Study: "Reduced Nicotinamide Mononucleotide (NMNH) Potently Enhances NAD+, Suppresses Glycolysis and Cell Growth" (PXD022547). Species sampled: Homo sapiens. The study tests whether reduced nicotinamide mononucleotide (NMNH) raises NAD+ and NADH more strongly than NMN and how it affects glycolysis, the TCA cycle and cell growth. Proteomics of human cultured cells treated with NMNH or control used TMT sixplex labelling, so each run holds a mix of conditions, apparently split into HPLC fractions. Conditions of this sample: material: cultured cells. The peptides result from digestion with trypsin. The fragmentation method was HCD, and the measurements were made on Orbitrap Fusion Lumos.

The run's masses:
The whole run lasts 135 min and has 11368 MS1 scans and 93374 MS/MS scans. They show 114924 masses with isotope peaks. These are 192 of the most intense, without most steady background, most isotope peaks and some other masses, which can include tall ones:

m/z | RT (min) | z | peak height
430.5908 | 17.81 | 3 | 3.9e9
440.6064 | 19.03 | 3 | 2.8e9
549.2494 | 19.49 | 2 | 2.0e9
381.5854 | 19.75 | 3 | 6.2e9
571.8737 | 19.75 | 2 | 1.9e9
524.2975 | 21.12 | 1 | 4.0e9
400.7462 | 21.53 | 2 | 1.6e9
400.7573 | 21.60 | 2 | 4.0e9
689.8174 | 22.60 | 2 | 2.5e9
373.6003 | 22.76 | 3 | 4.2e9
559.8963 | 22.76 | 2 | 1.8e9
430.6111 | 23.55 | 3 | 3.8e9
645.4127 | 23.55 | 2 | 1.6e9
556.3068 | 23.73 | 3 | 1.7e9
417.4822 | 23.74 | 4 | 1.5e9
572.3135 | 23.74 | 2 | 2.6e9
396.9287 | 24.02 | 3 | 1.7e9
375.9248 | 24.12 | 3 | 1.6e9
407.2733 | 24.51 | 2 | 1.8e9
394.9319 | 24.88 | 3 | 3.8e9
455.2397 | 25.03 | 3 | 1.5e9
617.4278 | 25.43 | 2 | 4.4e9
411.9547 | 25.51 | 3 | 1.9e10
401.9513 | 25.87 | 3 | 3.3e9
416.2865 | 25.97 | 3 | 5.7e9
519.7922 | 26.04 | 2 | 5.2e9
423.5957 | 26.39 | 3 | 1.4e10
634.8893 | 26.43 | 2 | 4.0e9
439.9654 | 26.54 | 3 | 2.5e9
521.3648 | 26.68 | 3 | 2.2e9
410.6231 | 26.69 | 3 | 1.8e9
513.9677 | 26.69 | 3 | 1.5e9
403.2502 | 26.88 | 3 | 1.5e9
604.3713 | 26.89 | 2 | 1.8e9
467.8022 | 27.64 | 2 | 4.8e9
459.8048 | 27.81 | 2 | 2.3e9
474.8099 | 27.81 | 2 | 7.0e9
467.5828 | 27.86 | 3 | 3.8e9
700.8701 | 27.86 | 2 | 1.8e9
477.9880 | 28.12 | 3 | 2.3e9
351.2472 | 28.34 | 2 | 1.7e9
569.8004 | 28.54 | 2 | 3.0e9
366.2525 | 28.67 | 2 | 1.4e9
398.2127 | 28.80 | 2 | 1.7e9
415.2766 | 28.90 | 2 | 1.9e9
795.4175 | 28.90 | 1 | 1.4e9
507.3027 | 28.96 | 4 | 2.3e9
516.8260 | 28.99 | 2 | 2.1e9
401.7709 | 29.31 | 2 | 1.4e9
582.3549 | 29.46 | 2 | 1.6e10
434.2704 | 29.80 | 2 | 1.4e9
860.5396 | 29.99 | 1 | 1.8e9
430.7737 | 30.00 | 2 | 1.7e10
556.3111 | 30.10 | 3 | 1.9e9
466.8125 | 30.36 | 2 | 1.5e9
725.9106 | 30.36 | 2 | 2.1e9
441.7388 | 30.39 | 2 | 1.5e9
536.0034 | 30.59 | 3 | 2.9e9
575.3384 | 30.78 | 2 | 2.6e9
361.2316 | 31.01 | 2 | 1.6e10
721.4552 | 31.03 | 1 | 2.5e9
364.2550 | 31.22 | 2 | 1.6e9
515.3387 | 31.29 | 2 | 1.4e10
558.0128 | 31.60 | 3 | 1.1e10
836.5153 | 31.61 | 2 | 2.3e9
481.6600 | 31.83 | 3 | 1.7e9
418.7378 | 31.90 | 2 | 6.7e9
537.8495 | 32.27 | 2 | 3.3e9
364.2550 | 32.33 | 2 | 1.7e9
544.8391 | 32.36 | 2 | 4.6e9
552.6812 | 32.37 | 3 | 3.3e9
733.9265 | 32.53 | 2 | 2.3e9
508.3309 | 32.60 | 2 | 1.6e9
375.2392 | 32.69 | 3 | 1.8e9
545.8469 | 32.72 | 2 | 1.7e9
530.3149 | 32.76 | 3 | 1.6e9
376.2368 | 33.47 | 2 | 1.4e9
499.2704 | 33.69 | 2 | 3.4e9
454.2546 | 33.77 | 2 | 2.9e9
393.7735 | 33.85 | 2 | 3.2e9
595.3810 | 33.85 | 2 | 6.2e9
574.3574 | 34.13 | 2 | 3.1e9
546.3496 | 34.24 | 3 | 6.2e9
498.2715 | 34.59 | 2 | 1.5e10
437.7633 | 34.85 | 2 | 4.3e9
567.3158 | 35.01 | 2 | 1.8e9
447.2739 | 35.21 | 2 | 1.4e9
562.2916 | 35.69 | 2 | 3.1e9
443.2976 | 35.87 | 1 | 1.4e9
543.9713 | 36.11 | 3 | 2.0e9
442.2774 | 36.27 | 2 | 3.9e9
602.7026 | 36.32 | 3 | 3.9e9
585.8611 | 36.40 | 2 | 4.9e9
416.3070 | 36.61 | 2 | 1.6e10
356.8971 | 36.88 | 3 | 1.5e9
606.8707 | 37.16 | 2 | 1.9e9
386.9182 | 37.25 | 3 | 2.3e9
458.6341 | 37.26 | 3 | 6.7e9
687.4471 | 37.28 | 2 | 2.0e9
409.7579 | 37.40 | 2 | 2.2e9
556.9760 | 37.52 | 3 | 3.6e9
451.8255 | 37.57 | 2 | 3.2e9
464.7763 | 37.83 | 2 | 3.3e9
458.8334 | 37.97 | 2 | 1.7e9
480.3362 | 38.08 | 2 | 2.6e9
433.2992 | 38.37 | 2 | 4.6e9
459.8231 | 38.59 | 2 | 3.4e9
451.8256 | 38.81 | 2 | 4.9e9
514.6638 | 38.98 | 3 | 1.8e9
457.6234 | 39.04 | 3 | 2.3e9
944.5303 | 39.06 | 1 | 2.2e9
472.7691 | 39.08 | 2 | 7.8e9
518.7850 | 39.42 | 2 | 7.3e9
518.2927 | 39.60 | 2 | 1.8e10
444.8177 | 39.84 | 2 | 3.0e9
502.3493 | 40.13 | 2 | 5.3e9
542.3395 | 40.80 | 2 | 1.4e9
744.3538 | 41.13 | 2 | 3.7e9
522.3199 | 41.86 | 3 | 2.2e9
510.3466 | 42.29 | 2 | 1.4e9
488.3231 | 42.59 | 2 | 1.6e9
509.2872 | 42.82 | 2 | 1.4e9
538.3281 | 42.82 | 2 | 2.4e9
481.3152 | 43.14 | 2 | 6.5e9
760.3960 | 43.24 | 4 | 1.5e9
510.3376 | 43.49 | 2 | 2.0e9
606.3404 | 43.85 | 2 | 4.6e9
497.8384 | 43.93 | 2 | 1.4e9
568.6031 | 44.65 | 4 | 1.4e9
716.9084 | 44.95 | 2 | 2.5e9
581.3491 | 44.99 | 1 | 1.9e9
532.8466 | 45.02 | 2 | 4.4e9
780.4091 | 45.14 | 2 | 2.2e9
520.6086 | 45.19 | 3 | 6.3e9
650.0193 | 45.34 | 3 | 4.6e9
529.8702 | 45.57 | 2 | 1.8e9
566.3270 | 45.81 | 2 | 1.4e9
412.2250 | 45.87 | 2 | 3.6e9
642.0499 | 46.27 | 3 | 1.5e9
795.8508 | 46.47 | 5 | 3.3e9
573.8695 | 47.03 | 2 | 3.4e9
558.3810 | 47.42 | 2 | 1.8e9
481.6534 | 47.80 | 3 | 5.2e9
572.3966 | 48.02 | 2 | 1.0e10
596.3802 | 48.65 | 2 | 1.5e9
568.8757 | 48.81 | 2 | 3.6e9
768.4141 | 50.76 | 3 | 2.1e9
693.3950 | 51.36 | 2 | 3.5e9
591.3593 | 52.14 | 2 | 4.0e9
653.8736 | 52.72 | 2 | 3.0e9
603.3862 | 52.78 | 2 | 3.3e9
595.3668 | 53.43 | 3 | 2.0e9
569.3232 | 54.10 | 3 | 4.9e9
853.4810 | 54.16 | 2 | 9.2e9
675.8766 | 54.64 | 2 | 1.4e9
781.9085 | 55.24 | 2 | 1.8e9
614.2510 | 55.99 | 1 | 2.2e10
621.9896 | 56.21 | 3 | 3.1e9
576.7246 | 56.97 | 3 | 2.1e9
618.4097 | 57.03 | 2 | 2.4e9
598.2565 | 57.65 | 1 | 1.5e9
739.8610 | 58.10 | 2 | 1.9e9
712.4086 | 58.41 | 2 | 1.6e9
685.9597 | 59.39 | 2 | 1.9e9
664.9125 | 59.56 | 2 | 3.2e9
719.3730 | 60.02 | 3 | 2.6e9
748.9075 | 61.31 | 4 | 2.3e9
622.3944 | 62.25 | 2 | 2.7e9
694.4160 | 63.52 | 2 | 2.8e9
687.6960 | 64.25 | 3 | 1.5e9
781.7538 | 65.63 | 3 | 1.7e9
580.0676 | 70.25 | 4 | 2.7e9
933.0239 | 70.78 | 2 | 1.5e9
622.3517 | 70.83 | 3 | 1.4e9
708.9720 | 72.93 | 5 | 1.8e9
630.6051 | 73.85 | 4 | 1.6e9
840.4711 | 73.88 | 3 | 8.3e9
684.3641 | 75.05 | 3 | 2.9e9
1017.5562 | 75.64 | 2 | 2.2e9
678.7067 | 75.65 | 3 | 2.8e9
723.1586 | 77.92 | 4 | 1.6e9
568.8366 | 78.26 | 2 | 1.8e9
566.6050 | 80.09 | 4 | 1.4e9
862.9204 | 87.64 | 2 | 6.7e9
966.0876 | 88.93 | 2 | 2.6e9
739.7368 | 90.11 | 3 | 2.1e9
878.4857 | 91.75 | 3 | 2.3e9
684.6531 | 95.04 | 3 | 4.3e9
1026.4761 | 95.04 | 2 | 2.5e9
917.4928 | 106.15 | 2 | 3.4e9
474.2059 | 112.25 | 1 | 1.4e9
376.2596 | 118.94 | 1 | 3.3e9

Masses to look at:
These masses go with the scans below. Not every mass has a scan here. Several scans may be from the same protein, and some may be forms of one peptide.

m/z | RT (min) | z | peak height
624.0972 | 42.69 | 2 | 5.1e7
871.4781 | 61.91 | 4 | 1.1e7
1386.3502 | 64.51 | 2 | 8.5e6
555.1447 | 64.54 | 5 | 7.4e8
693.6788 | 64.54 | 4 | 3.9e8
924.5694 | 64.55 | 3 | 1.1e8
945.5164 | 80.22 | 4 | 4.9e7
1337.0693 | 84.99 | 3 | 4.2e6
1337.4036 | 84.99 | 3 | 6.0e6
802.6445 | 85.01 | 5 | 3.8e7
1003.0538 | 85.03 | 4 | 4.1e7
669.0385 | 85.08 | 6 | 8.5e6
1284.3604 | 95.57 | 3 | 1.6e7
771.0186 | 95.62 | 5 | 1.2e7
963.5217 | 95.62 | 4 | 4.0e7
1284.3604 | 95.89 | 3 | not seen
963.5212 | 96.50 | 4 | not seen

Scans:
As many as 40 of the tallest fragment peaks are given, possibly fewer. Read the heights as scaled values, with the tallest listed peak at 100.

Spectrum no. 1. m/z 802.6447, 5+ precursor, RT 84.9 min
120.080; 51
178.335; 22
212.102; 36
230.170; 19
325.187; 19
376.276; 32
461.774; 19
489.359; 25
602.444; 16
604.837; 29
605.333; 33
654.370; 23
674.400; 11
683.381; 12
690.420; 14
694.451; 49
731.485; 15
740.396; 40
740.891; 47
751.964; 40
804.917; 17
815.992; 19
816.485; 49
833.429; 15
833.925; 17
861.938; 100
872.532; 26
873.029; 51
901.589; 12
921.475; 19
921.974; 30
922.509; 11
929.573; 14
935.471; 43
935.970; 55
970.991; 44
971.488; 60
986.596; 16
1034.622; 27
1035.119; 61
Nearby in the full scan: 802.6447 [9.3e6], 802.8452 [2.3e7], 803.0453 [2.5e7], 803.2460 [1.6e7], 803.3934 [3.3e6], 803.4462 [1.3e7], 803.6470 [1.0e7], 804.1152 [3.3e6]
Peak assignments: Imm-F = 120.080, internal-PN = 212.102, whole tag = 230.170, internal-PNI = 325.187, y1 = 376.276, b4²⁺ = 461.774, y2 = 489.359, y3 = 602.444, b7²⁺ = 604.837, b7²⁺ isotope = 605.333, b8²⁺ = 654.370, y14³⁺ = 690.420, y8²⁺ = 694.451, y4 = 731.485, b10²⁺ = 740.396, b10²⁺ isotope = 740.891, y9²⁺ = 751.964, b11²⁺ = 804.917, y10²⁺ = 816.485, b12²⁺ = 833.429, b12²⁺ isotope = 833.925, b13²⁺ = 861.938, y11²⁺ = 873.029, y6 = 901.589, y12²⁺ = 929.573, b14²⁺ = 935.471, b14²⁺ isotope = 935.970, b15²⁺ = 970.991, b15²⁺ isotope = 971.488, y13²⁺ = 986.596, y14²⁺ = 1035.119
Likeliest peptide: [+229.1629]-YGK[+229.1629]DATNVGDEGGFAPNILEN[+0.9840]K[+229.1629]EGLELLK[+229.1629] (very likely)
From: Alpha-enolase (ENO1, P06733)

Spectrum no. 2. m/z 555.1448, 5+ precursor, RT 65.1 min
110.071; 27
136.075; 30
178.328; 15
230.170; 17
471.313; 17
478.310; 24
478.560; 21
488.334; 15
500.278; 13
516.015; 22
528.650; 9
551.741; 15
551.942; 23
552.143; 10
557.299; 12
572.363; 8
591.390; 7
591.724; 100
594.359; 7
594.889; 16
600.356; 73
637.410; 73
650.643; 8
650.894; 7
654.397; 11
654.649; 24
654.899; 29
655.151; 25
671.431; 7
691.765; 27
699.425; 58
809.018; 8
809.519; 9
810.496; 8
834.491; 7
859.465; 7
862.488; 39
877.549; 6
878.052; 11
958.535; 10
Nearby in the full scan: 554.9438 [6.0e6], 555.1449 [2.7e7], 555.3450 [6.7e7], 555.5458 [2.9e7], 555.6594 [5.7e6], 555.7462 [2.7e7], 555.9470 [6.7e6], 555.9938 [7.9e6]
Peak assignments: Imm-H = 110.071, Imm-Y = 136.075, whole tag = 230.170, b3 = 471.313, y4²⁺ = 488.334, b7²⁺ = 500.278, y7³⁺ = 516.015, b10³⁺ = 528.650, prec-NH3⁵⁺ = 551.741, prec-NH3⁵⁺ isotope = 551.942, prec-NH3⁵⁺ 2nd isotope = 552.143, b8²⁺ = 557.299, a4 = 572.363, y9³⁺ = 591.724, y6²⁺ = 594.889, b4 = 600.356, y10³⁺ = 637.410, a5 = 671.431, y11³⁺ = 691.765, b5 = 699.425, y15³⁺ = 810.496, a6 = 834.491, b6 = 862.488
Likeliest peptide: [+229.1629]-IGAEVYHNLK[+229.1629]NVIK[+229.1629]EK[+229.1629] (near certain)
From: Alpha-enolase (ENO1, P06733)

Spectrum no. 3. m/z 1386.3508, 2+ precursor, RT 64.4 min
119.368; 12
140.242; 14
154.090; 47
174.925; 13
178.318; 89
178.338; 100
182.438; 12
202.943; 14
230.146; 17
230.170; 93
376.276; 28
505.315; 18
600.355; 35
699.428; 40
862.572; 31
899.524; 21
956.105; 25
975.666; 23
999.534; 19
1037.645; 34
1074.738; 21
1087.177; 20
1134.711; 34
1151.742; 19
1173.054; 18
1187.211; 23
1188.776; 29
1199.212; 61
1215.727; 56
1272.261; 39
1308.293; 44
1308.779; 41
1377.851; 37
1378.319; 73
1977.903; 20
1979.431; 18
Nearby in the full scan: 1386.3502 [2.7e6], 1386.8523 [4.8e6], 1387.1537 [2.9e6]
Peak assignments: whole tag = 230.170, y1 = 376.276, y2 = 505.315, b4 = 600.355, b5 = 699.428, y3 = 862.572, y4 = 975.666, b7 = 999.534, y5 = 1074.738, y6 = 1188.776, prec-NH3²⁺ = 1377.851
Likeliest peptide: [+229.1629]-IGAEVYHNLK[+229.1629]NVIK[+229.1629]EK[+229.1629] (near certain)
From: Alpha-enolase (ENO1, P06733)

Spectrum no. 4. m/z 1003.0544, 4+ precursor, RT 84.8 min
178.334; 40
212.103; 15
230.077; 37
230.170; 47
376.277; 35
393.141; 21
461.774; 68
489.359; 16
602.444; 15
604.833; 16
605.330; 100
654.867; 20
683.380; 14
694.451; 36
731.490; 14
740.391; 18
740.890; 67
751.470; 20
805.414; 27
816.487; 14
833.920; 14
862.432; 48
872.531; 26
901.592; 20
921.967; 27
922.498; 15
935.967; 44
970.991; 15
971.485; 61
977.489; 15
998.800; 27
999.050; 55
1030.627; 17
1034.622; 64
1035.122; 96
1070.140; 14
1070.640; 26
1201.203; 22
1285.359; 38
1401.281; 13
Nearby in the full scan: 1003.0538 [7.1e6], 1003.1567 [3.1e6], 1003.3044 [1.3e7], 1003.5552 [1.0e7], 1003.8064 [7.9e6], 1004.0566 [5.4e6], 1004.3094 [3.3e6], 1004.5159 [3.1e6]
The same neutral mass as scan 1, in a different charge state and at about the same time. A modification may sit on another residue here, which would move the fragments between the two sites. Recurring here: that scan's b4²⁺, y1, y2, y3, y4, y6 and y8²⁺.
Peak assignments: internal-PN = 212.103, whole tag = 230.170, y1 = 376.277, b4²⁺ = 461.774, y2 = 489.359, y3 = 602.444, b7²⁺ = 605.330, b8²⁺ = 654.867, b9²⁺ = 683.380, y8²⁺ = 694.451, y4 = 731.490, b10²⁺ = 740.890, y9²⁺ = 751.470, b11²⁺ = 805.414, b12²⁺ = 833.920, b13²⁺ = 862.432, y11²⁺ = 872.531, y6 = 901.592, b14²⁺ = 935.967, b15²⁺ = 971.485, prec-NH3⁴⁺ = 998.800, prec-NH3⁴⁺ isotope = 999.050, y7 = 1030.627, y14²⁺ = 1034.622, y14²⁺ isotope = 1035.122, y15²⁺ = 1070.140, y15²⁺ isotope = 1070.640
Likeliest peptide: [+229.1629]-YGK[+229.1629]DATN[+0.9840]VGDEGGFAPNILENK[+229.1629]EGLELLK[+229.1629] (very likely)
From: Alpha-enolase (ENO1, P06733)

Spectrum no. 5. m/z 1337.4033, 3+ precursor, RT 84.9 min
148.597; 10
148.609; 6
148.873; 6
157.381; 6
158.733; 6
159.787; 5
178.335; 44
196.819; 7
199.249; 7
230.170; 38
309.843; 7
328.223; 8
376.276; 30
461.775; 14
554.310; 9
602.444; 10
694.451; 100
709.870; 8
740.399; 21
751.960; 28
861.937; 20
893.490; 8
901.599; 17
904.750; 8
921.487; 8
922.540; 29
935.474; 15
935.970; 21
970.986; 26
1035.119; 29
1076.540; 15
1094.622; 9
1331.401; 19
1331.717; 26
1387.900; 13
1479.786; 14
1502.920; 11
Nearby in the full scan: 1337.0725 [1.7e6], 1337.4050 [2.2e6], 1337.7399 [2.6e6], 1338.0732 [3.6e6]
Peak assignments: whole tag = 230.170, y1 = 376.276, b4²⁺ = 461.775, y3 = 602.444, y8²⁺ = 694.451, b10²⁺ = 740.399, y9²⁺ = 751.960, b13²⁺ = 861.937, y6 = 901.599, b4 = 922.540, b14²⁺ = 935.474, b14²⁺ isotope = 935.970, b15²⁺ = 970.986, y14²⁺ = 1035.119, b17²⁺ = 1076.540, b6 = 1094.622, prec-NH3³⁺ = 1331.401, y8 = 1387.900, b10 = 1479.786, y9 = 1502.920
Likeliest peptide: [+229.1629]-YGK[+229.1629]DATNVGDEGGFAPNILEN[+0.9840]K[+229.1629]EGLELLK[+229.1629] at M+1 (very likely)
From: Alpha-enolase (ENO1, P06733)

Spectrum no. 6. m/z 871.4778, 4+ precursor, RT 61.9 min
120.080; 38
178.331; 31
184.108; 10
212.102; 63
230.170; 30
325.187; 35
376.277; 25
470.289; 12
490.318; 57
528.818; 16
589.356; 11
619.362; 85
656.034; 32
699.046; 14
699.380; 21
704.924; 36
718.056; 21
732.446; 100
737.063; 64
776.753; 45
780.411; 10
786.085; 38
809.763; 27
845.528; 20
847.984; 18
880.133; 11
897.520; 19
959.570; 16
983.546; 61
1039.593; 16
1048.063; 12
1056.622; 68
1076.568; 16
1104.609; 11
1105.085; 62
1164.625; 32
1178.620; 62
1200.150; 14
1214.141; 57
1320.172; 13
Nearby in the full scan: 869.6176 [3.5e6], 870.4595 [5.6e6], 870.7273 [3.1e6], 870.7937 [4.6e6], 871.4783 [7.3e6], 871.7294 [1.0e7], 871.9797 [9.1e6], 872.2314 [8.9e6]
Peak assignments: Imm-F = 120.080, internal-PN-CO = 184.108, internal-PN = 212.102, whole tag = 230.170, internal-PNI = 325.187, y1 = 376.277, b6³⁺ = 470.289, y2 = 490.318, y7²⁺ = 528.818, y3 = 619.362, b12³⁺ = 656.034, b13³⁺ = 699.046, b13³⁺ isotope = 699.380, b6²⁺ = 704.924, b14³⁺ = 718.056, y4 = 732.446, b15³⁺ = 737.063, b16³⁺ = 786.085, b17³⁺ = 809.763, y5 = 845.528, b9²⁺ = 847.984, b19³⁺ = 880.133, b10²⁺ = 897.520, y6 = 959.570, b12²⁺ = 983.546, y7-NH3 = 1039.593, b13²⁺ = 1048.063, y7 = 1056.622, b14²⁺ = 1076.568, b15²⁺ = 1105.085, b16²⁺ = 1178.620, b17²⁺ = 1214.141
Likeliest peptide: [+229.1629]-EK[+229.1629]YGK[+229.1629]DATNVGDEGGFAPNILENK[+229.1629] (near certain)
From: Alpha-enolase (ENO1, P06733)

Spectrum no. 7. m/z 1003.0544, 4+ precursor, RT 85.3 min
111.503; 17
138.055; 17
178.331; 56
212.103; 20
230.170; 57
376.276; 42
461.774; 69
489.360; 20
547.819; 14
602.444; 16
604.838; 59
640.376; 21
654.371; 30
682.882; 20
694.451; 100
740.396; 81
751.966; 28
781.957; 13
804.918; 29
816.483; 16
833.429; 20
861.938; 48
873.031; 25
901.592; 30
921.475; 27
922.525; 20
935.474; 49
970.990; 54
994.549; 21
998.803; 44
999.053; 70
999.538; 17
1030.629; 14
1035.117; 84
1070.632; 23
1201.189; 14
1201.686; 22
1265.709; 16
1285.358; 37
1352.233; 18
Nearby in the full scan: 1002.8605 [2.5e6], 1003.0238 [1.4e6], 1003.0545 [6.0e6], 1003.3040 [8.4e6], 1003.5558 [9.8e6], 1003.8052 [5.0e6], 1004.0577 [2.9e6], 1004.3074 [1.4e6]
Same precursor as scan 4. A modification may sit on another residue here, which would move the fragments between the two sites. Recurring here: that scan's b4²⁺, y1, y2, y3, y6, y7 and y8²⁺.
Peak assignments: internal-PN = 212.103, whole tag = 230.170, y1 = 376.276, b4²⁺ = 461.774, y2 = 489.360, b6²⁺ = 547.819, y3 = 602.444, b7²⁺ = 604.838, b8²⁺ = 654.371, b9²⁺ = 682.882, y8²⁺ = 694.451, b10²⁺ = 740.396, y9²⁺ = 751.966, b11²⁺ = 804.918, y10²⁺ = 816.483, b12²⁺ = 833.429, b13²⁺ = 861.938, y11²⁺ = 873.031, y6 = 901.592, b14²⁺ = 935.474, b15²⁺ = 970.990, prec-NH3⁴⁺ = 998.803, prec-NH3⁴⁺ isotope = 999.053, y7 = 1030.629, y14²⁺ = 1035.117, y15²⁺ = 1070.632, y18²⁺ = 1201.189, y18²⁺ isotope = 1201.686, y19²⁺ = 1265.709
Likeliest peptide: [+229.1629]-YGK[+229.1629]DATNVGDEGGFAPNILEN[+0.9840]K[+229.1629]EGLELLK[+229.1629] (near certain)
From: Alpha-enolase (ENO1, P06733)

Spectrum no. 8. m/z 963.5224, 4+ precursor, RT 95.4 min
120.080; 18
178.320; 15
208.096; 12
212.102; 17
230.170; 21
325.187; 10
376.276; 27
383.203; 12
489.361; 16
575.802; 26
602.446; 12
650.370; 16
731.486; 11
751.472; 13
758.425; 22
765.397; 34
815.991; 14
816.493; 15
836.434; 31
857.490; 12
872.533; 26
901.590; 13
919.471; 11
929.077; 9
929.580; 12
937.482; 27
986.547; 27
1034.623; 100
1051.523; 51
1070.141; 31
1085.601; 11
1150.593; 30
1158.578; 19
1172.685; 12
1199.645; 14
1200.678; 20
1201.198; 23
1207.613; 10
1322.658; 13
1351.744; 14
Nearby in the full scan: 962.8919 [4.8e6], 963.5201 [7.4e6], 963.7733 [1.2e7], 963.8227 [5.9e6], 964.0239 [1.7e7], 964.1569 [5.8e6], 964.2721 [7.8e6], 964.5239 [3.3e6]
Compared with scan 1, this peptide measures about 158.13 Da lighter. Recurring here: that scan's y1, y2, y3, y4 and y6.
Peak assignments: Imm-F = 120.080, internal-PN = 212.102, whole tag = 230.170, internal-PNI = 325.187, y1 = 376.276, b4²⁺ = 383.203, y2 = 489.361, b8²⁺ = 575.802, y3 = 602.446, b3 = 650.370, y4 = 731.486, y9²⁺ = 751.472, b4 = 765.397, y10²⁺ = 815.991, y10²⁺ isotope = 816.493, b5 = 836.434, y11²⁺ = 872.533, y6 = 901.590, b6-H2O = 919.471, y12²⁺ = 929.077, y12²⁺ isotope = 929.580, b6 = 937.482, y14²⁺ = 1034.623, b7 = 1051.523, y15²⁺ = 1070.141, b8 = 1150.593, b9 = 1207.613
Likeliest peptide: [+229.1629]-YGK[+72.0211]DATNVGDEGGFAPNILENK[+229.1629]EGLELLK[+229.1629] (likely)
From: Alpha-enolase (ENO1, P06733), if the peptide is right

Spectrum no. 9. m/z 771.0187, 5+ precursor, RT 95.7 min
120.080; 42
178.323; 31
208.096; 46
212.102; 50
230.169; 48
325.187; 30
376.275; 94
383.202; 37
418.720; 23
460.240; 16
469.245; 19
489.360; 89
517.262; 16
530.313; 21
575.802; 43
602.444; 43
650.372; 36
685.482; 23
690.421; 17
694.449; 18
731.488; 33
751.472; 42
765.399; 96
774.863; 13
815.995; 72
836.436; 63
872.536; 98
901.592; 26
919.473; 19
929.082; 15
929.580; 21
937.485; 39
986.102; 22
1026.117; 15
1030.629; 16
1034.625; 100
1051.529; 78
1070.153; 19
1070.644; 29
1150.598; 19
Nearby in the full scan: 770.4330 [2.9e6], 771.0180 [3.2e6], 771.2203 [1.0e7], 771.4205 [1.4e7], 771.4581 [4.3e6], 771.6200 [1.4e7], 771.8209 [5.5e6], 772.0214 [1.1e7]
Against scan 1, this peptide measures about 158.13 Da lighter. Shared peaks include that scan's y1, y2, y3, y4, y6 and y8²⁺.
Peak assignments: Imm-F = 120.080, internal-PN = 212.102, whole tag = 230.169, internal-PNI = 325.187, y1 = 376.275, b4²⁺ = 383.202, b5²⁺ = 418.720, b6-H2O²⁺ = 460.240, b6²⁺ = 469.245, y2 = 489.360, b7-H2O²⁺ = 517.262, b8²⁺ = 575.802, y3 = 602.444, b3 = 650.372, y8²⁺ = 694.449, y4 = 731.488, y9²⁺ = 751.472, b4 = 765.399, b13-NH3²⁺ = 774.863, y10²⁺ = 815.995, b5 = 836.436, y11²⁺ = 872.536, y6 = 901.592, b6-H2O = 919.473, y12²⁺ = 929.082, y12²⁺ isotope = 929.580, b6 = 937.485, y13²⁺ = 986.102, y14-NH3²⁺ = 1026.117, y7 = 1030.629, y14²⁺ = 1034.625, b7 = 1051.529, y15²⁺ = 1070.153, b8 = 1150.598
Likeliest peptide: [+229.1629]-YGK[+72.0211]DATNVGDEGGFAPNILENK[+229.1629]EGLELLK[+229.1629] (likely)
From: Alpha-enolase (ENO1, P06733), if the peptide is right

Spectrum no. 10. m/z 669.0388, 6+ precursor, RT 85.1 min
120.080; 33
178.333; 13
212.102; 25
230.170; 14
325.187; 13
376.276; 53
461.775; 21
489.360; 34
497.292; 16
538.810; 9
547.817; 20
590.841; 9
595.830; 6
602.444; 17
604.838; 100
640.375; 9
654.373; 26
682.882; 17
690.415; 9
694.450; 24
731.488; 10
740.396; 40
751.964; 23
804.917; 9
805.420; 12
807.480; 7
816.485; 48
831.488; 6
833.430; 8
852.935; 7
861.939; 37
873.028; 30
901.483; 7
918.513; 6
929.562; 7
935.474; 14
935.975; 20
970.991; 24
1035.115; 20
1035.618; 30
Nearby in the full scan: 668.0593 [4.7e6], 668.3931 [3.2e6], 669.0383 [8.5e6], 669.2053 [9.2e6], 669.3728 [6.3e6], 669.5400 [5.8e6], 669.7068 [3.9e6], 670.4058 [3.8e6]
The same neutral mass as scan 4, in a different charge state and at about the same time. A modification may sit on another residue here, which would move the fragments between the two sites. Shared peaks include scan 4's b4²⁺, y1, y2, y3, y4 and y8²⁺.
Peak assignments: Imm-F = 120.080, internal-PN = 212.102, whole tag = 230.170, internal-PNI = 325.187, y1 = 376.276, b4²⁺ = 461.775, y2 = 489.360, b5²⁺ = 497.292, b6-H2O²⁺ = 538.810, b6²⁺ = 547.817, b7-H2O²⁺ = 595.830, y3 = 602.444, b7²⁺ = 604.838, b8²⁺ = 654.373, b9²⁺ = 682.882, y14³⁺ = 690.415, y8²⁺ = 694.450, y4 = 731.488, b10²⁺ = 740.396, y9²⁺ = 751.964, b11²⁺ = 804.917, b11²⁺ isotope = 805.420, y10-H2O²⁺ = 807.480, y10²⁺ = 816.485, b12²⁺ = 833.430, b13-H2O²⁺ = 852.935, b13²⁺ = 861.939, y11²⁺ = 873.028, y12²⁺ = 929.562, b14²⁺ = 935.474, b14²⁺ isotope = 935.975, b15²⁺ = 970.991, y14²⁺ = 1035.115, y14²⁺ isotope = 1035.618
Likeliest peptide: [+229.1629]-YGK[+229.1629]DATNVGDEGGFAPNILEN[+0.9840]K[+229.1629]EGLELLK[+229.1629] (near certain)
From: Alpha-enolase (ENO1, P06733)

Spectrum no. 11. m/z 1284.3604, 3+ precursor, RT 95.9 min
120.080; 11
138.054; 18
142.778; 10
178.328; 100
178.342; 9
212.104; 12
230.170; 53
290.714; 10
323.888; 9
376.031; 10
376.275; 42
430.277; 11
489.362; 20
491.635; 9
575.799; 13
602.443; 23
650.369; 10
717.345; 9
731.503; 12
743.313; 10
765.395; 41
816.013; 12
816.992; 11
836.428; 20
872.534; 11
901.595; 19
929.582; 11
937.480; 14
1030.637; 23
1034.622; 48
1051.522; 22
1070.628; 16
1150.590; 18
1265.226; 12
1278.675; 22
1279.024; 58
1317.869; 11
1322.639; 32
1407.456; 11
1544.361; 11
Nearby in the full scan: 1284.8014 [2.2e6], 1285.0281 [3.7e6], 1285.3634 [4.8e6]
Relative to scan 1, this peptide measures about 158.13 Da lighter. Shared peaks include scan 1's y1, y2, y3 and y6.
Peak assignments: Imm-F = 120.080, internal-PN = 212.104, whole tag = 230.170, y1 = 376.275, y2 = 489.362, b8²⁺ = 575.799, y3 = 602.443, b3 = 650.369, b11-H2O²⁺ = 717.345, b4 = 765.395, b5 = 836.428, y11²⁺ = 872.534, y6 = 901.595, b6 = 937.480, y7 = 1030.637, y14²⁺ = 1034.622, b7 = 1051.522, b8 = 1150.590, y19²⁺ = 1265.226, prec-NH3³⁺ = 1278.675, b10 = 1322.639
Likeliest peptide: [+229.1629]-YGK[+72.0211]DATNVGDEGGFAPNILENK[+229.1629]EGLELLK[+229.1629] (likely)
From: Alpha-enolase (ENO1, P06733), if the peptide is right

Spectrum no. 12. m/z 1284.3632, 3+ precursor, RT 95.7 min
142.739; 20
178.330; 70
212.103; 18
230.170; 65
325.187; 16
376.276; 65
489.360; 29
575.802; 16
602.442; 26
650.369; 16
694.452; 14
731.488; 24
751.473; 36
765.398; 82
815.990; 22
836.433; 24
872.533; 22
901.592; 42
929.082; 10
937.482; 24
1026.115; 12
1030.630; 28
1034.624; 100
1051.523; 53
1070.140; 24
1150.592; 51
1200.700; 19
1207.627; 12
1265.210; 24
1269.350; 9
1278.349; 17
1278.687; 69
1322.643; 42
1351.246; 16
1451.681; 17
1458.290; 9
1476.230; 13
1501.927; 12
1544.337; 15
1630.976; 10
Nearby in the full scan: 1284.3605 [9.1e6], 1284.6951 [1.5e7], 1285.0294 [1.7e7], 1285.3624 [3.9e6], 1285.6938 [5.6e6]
Compared with scan 1, this peptide measures about 158.12 Da lighter. Shared peaks include scan 1's y1, y2, y3, y4, y6 and y8²⁺.
Peak assignments: internal-PN = 212.103, whole tag = 230.170, internal-PNI = 325.187, y1 = 376.276, y2 = 489.360, b8²⁺ = 575.802, y3 = 602.442, b3 = 650.369, y8²⁺ = 694.452, y4 = 731.488, y9²⁺ = 751.473, b4 = 765.398, y10²⁺ = 815.990, b5 = 836.433, y11²⁺ = 872.533, y6 = 901.592, y12²⁺ = 929.082, b6 = 937.482, y14-NH3²⁺ = 1026.115, y7 = 1030.630, y14²⁺ = 1034.624, b7 = 1051.523, y15²⁺ = 1070.140, b8 = 1150.592, y18²⁺ = 1200.700, b9 = 1207.627, y19²⁺ = 1265.210, prec-H2O³⁺ = 1278.349, prec-NH3³⁺ = 1278.687, b10 = 1322.643, y21²⁺ = 1351.246, b11 = 1451.681, y9 = 1501.927, y10 = 1630.976
Likeliest peptide: [+229.1629]-YGK[+72.0211]DATNVGDEGGFAPNILENK[+229.1629]EGLELLK[+229.1629] (likely)
From: Alpha-enolase (ENO1, P06733), if the peptide is right

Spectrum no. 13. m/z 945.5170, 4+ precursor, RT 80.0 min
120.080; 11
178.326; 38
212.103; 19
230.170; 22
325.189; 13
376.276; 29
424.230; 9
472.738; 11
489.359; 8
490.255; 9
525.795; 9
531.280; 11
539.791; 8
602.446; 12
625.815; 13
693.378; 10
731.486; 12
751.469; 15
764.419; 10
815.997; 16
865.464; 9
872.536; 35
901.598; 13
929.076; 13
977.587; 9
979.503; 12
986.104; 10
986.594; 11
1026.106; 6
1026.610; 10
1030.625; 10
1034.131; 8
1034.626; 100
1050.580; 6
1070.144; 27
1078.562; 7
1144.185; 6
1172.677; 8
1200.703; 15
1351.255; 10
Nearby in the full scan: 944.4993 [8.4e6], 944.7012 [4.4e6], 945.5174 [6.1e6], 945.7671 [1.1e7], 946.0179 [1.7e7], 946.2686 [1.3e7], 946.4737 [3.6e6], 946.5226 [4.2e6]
Compared with scan 1, the neutral mass is about 230.15 Da lighter. Shared peaks include scan 1's y1, y2, y3, y4 and y6.
Peak assignments: Imm-F = 120.080, internal-PN = 212.103, whole tag = 230.170, internal-PNI = 325.189, y1 = 376.276, b6-H2O²⁺ = 424.230, y2 = 489.359, b7²⁺ = 490.255, b8-NH3²⁺ = 531.280, b8²⁺ = 539.791, y3 = 602.446, b10²⁺ = 625.815, b4 = 693.378, y4 = 731.486, y9²⁺ = 751.469, b5 = 764.419, y10²⁺ = 815.997, b6 = 865.464, y11²⁺ = 872.536, y6 = 901.598, y12²⁺ = 929.076, y13-NH3²⁺ = 977.587, b7 = 979.503, y13²⁺ = 986.104, y14-NH3²⁺ = 1026.106, y14-NH3²⁺ isotope = 1026.610, y7 = 1030.625, y14²⁺ = 1034.626, a8 = 1050.580, y15²⁺ = 1070.144, b8 = 1078.562, y18²⁺ = 1200.703, y21²⁺ = 1351.255
Likeliest peptide: YGK[+229.1629]DATNVGDEGGFAPNILENK[+229.1629]EGLELLK[+229.1629] (near certain)
From: Alpha-enolase (ENO1, P06733)

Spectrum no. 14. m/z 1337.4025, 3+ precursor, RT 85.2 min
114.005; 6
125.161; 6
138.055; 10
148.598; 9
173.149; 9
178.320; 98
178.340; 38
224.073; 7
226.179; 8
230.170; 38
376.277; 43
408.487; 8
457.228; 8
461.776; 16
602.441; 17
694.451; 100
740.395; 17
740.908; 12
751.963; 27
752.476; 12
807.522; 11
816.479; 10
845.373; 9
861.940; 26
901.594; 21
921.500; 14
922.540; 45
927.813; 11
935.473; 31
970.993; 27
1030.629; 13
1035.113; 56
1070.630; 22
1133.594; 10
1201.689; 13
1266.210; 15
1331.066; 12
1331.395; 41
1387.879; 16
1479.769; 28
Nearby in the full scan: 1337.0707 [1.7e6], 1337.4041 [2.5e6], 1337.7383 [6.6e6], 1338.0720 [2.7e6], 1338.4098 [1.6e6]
Peak assignments: whole tag = 230.170, y1 = 376.277, b4²⁺ = 461.776, y3 = 602.441, y8²⁺ = 694.451, b10²⁺ = 740.395, y9²⁺ = 751.963, b3 = 807.522, y10²⁺ = 816.479, b13²⁺ = 861.940, y6 = 901.594, b4 = 922.540, b14²⁺ = 935.473, b15²⁺ = 970.993, y7 = 1030.629, y14²⁺ = 1035.113, y15²⁺ = 1070.630, prec-H2O³⁺ = 1331.066, prec-NH3³⁺ = 1331.395, y8 = 1387.879, b10 = 1479.769
Likeliest peptide: [+229.1629]-YGK[+229.1629]DATNVGDEGGFAPNILEN[+0.9840]K[+229.1629]EGLELLK[+229.1629] at M+1 (very likely)
From: Alpha-enolase (ENO1, P06733)

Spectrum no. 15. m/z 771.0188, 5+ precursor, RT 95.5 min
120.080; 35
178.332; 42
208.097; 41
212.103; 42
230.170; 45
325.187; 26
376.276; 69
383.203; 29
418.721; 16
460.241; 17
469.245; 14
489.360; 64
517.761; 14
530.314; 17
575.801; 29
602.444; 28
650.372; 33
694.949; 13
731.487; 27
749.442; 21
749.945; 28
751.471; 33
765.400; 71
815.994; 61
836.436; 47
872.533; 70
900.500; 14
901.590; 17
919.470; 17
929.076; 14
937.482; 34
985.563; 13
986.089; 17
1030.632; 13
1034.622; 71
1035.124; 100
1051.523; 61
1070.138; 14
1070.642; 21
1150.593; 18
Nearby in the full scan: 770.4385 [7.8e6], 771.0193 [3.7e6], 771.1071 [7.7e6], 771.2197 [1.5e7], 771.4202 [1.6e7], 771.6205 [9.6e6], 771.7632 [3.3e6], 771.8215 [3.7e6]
Against scan 13, the neutral mass is about 72.02 Da heavier. Shared peaks include that scan's y7, y9²⁺, y10²⁺, y11²⁺, y12²⁺, y13²⁺, y14²⁺ and y15²⁺. Shifted by that mass: scan 13's b4 to 765.400, b5 to 836.436, b6 to 937.482, b7 to 1051.523, b8 to 1150.593.
Peak assignments: Imm-F = 120.080, internal-PN = 212.103, whole tag = 230.170, internal-PNI = 325.187, y1 = 376.276, b4²⁺ = 383.203, b5²⁺ = 418.721, b6-H2O²⁺ = 460.241, b6²⁺ = 469.245, y2 = 489.360, b8²⁺ = 575.801, y3 = 602.444, b3 = 650.372, y4 = 731.487, y9²⁺ = 751.471, b4 = 765.400, y10²⁺ = 815.994, b5 = 836.436, y11²⁺ = 872.533, y6 = 901.590, b6-H2O = 919.470, y12²⁺ = 929.076, b6 = 937.482, y13²⁺ = 986.089, y7 = 1030.632, y14²⁺ = 1034.622, y14²⁺ isotope = 1035.124, b7 = 1051.523, y15²⁺ = 1070.138, y15²⁺ isotope = 1070.642, b8 = 1150.593
Likeliest peptide: [+229.1629]-YGK[+72.0211]DATNVGDEGGFAPNILENK[+229.1629]EGLELLK[+229.1629] (likely)
From: Alpha-enolase (ENO1, P06733), if the peptide is right

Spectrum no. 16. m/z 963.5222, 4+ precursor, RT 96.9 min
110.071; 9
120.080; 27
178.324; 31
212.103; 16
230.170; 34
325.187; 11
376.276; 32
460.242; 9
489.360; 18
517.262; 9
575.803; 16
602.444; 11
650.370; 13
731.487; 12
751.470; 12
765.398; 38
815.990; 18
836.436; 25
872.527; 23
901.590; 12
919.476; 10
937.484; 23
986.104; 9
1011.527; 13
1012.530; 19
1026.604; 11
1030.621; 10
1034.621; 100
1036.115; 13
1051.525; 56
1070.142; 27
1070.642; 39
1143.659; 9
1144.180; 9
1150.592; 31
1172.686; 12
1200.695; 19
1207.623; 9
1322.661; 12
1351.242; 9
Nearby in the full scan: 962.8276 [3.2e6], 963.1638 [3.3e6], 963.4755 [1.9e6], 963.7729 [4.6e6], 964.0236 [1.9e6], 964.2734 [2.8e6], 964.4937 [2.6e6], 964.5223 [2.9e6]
Relative to scan 13, this peptide measures about 72.02 Da heavier. Shared peaks include scan 13's y9²⁺, y10²⁺, y11²⁺, y13²⁺, y14²⁺, y15²⁺, y18²⁺ and y21²⁺. Moved by the same mass: that scan's b4 to 765.398, b5 to 836.436, b6 to 937.484, b7 to 1051.525, b8 to 1150.592.
Peak assignments: Imm-F = 120.080, internal-PN = 212.103, whole tag = 230.170, internal-PNI = 325.187, y1 = 376.276, b6-H2O²⁺ = 460.242, y2 = 489.360, b7-H2O²⁺ = 517.262, b8²⁺ = 575.803, y3 = 602.444, b3 = 650.370, y4 = 731.487, y9²⁺ = 751.470, b4 = 765.398, y10²⁺ = 815.990, b5 = 836.436, y11²⁺ = 872.527, y6 = 901.590, b6-H2O = 919.476, b6 = 937.484, y13²⁺ = 986.104, y7 = 1030.621, y14²⁺ = 1034.621, b7 = 1051.525, y15²⁺ = 1070.142, y15²⁺ isotope = 1070.642, b8 = 1150.592, y18²⁺ = 1200.695, b9 = 1207.623, y21²⁺ = 1351.242
Likeliest peptide: [+229.1629]-YGK[+72.0211]DATNVGDEGGFAPNILENK[+229.1629]EGLELLK[+229.1629] (likely)
From: Alpha-enolase (ENO1, P06733), if the peptide is right

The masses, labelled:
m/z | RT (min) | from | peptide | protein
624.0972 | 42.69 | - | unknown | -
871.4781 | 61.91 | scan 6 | [+229.1629]-EK[+229.1629]YGK[+229.1629]DATNVGDEGGFAPNILENK[+229.1629] | ENO1
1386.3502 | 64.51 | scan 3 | [+229.1629]-IGAEVYHNLK[+229.1629]NVIK[+229.1629]EK[+229.1629] | ENO1
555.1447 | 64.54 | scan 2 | [+229.1629]-IGAEVYHNLK[+229.1629]NVIK[+229.1629]EK[+229.1629] | ENO1
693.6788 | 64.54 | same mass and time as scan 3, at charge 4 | [+229.1629]-IGAEVYHNLK[+229.1629]NVIK[+229.1629]EK[+229.1629] | ENO1
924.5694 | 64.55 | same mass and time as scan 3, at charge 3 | [+229.1629]-IGAEVYHNLK[+229.1629]NVIK[+229.1629]EK[+229.1629] | ENO1
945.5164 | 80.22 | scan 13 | YGK[+229.1629]DATNVGDEGGFAPNILENK[+229.1629]EGLELLK[+229.1629] | ENO1
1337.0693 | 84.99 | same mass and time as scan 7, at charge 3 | [+229.1629]-YGK[+229.1629]DATNVGDEGGFAPNILEN[+0.9840]K[+229.1629]EGLELLK[+229.1629] | ENO1
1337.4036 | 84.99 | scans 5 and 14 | [+229.1629]-YGK[+229.1629]DATNVGDEGGFAPNILEN[+0.9840]K[+229.1629]EGLELLK[+229.1629] at M+1 | ENO1
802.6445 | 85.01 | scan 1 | [+229.1629]-YGK[+229.1629]DATNVGDEGGFAPNILEN[+0.9840]K[+229.1629]EGLELLK[+229.1629] | ENO1
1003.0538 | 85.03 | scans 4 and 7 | [+229.1629]-YGK[+229.1629]DATNVGDEGGFAPNILEN[+0.9840]K[+229.1629]EGLELLK[+229.1629] | ENO1
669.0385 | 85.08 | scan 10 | [+229.1629]-YGK[+229.1629]DATNVGDEGGFAPNILEN[+0.9840]K[+229.1629]EGLELLK[+229.1629] | ENO1
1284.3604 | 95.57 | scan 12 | [+229.1629]-YGK[+72.0211]DATNVGDEGGFAPNILENK[+229.1629]EGLELLK[+229.1629] (uncertain) | ENO1, if the peptide is right
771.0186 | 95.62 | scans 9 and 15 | [+229.1629]-YGK[+72.0211]DATNVGDEGGFAPNILENK[+229.1629]EGLELLK[+229.1629] (uncertain) | ENO1, if the peptide is right
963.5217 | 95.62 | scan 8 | [+229.1629]-YGK[+72.0211]DATNVGDEGGFAPNILENK[+229.1629]EGLELLK[+229.1629] (uncertain) | ENO1, if the peptide is right
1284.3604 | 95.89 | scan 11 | [+229.1629]-YGK[+72.0211]DATNVGDEGGFAPNILENK[+229.1629]EGLELLK[+229.1629] (uncertain) | ENO1, if the peptide is right
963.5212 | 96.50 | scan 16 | [+229.1629]-YGK[+72.0211]DATNVGDEGGFAPNILENK[+229.1629]EGLELLK[+229.1629] (uncertain) | ENO1, if the peptide is right

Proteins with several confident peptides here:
- Scans 1, 2, 3, 4, 5, 6, 7, 10, 13 and 14: 3 peptides of Alpha-enolase (ENO1, P06733). These scans cover residues 184-228 of its 434 residues. Scans 8, 9, 11, 12, 15 and 16 may belong here too.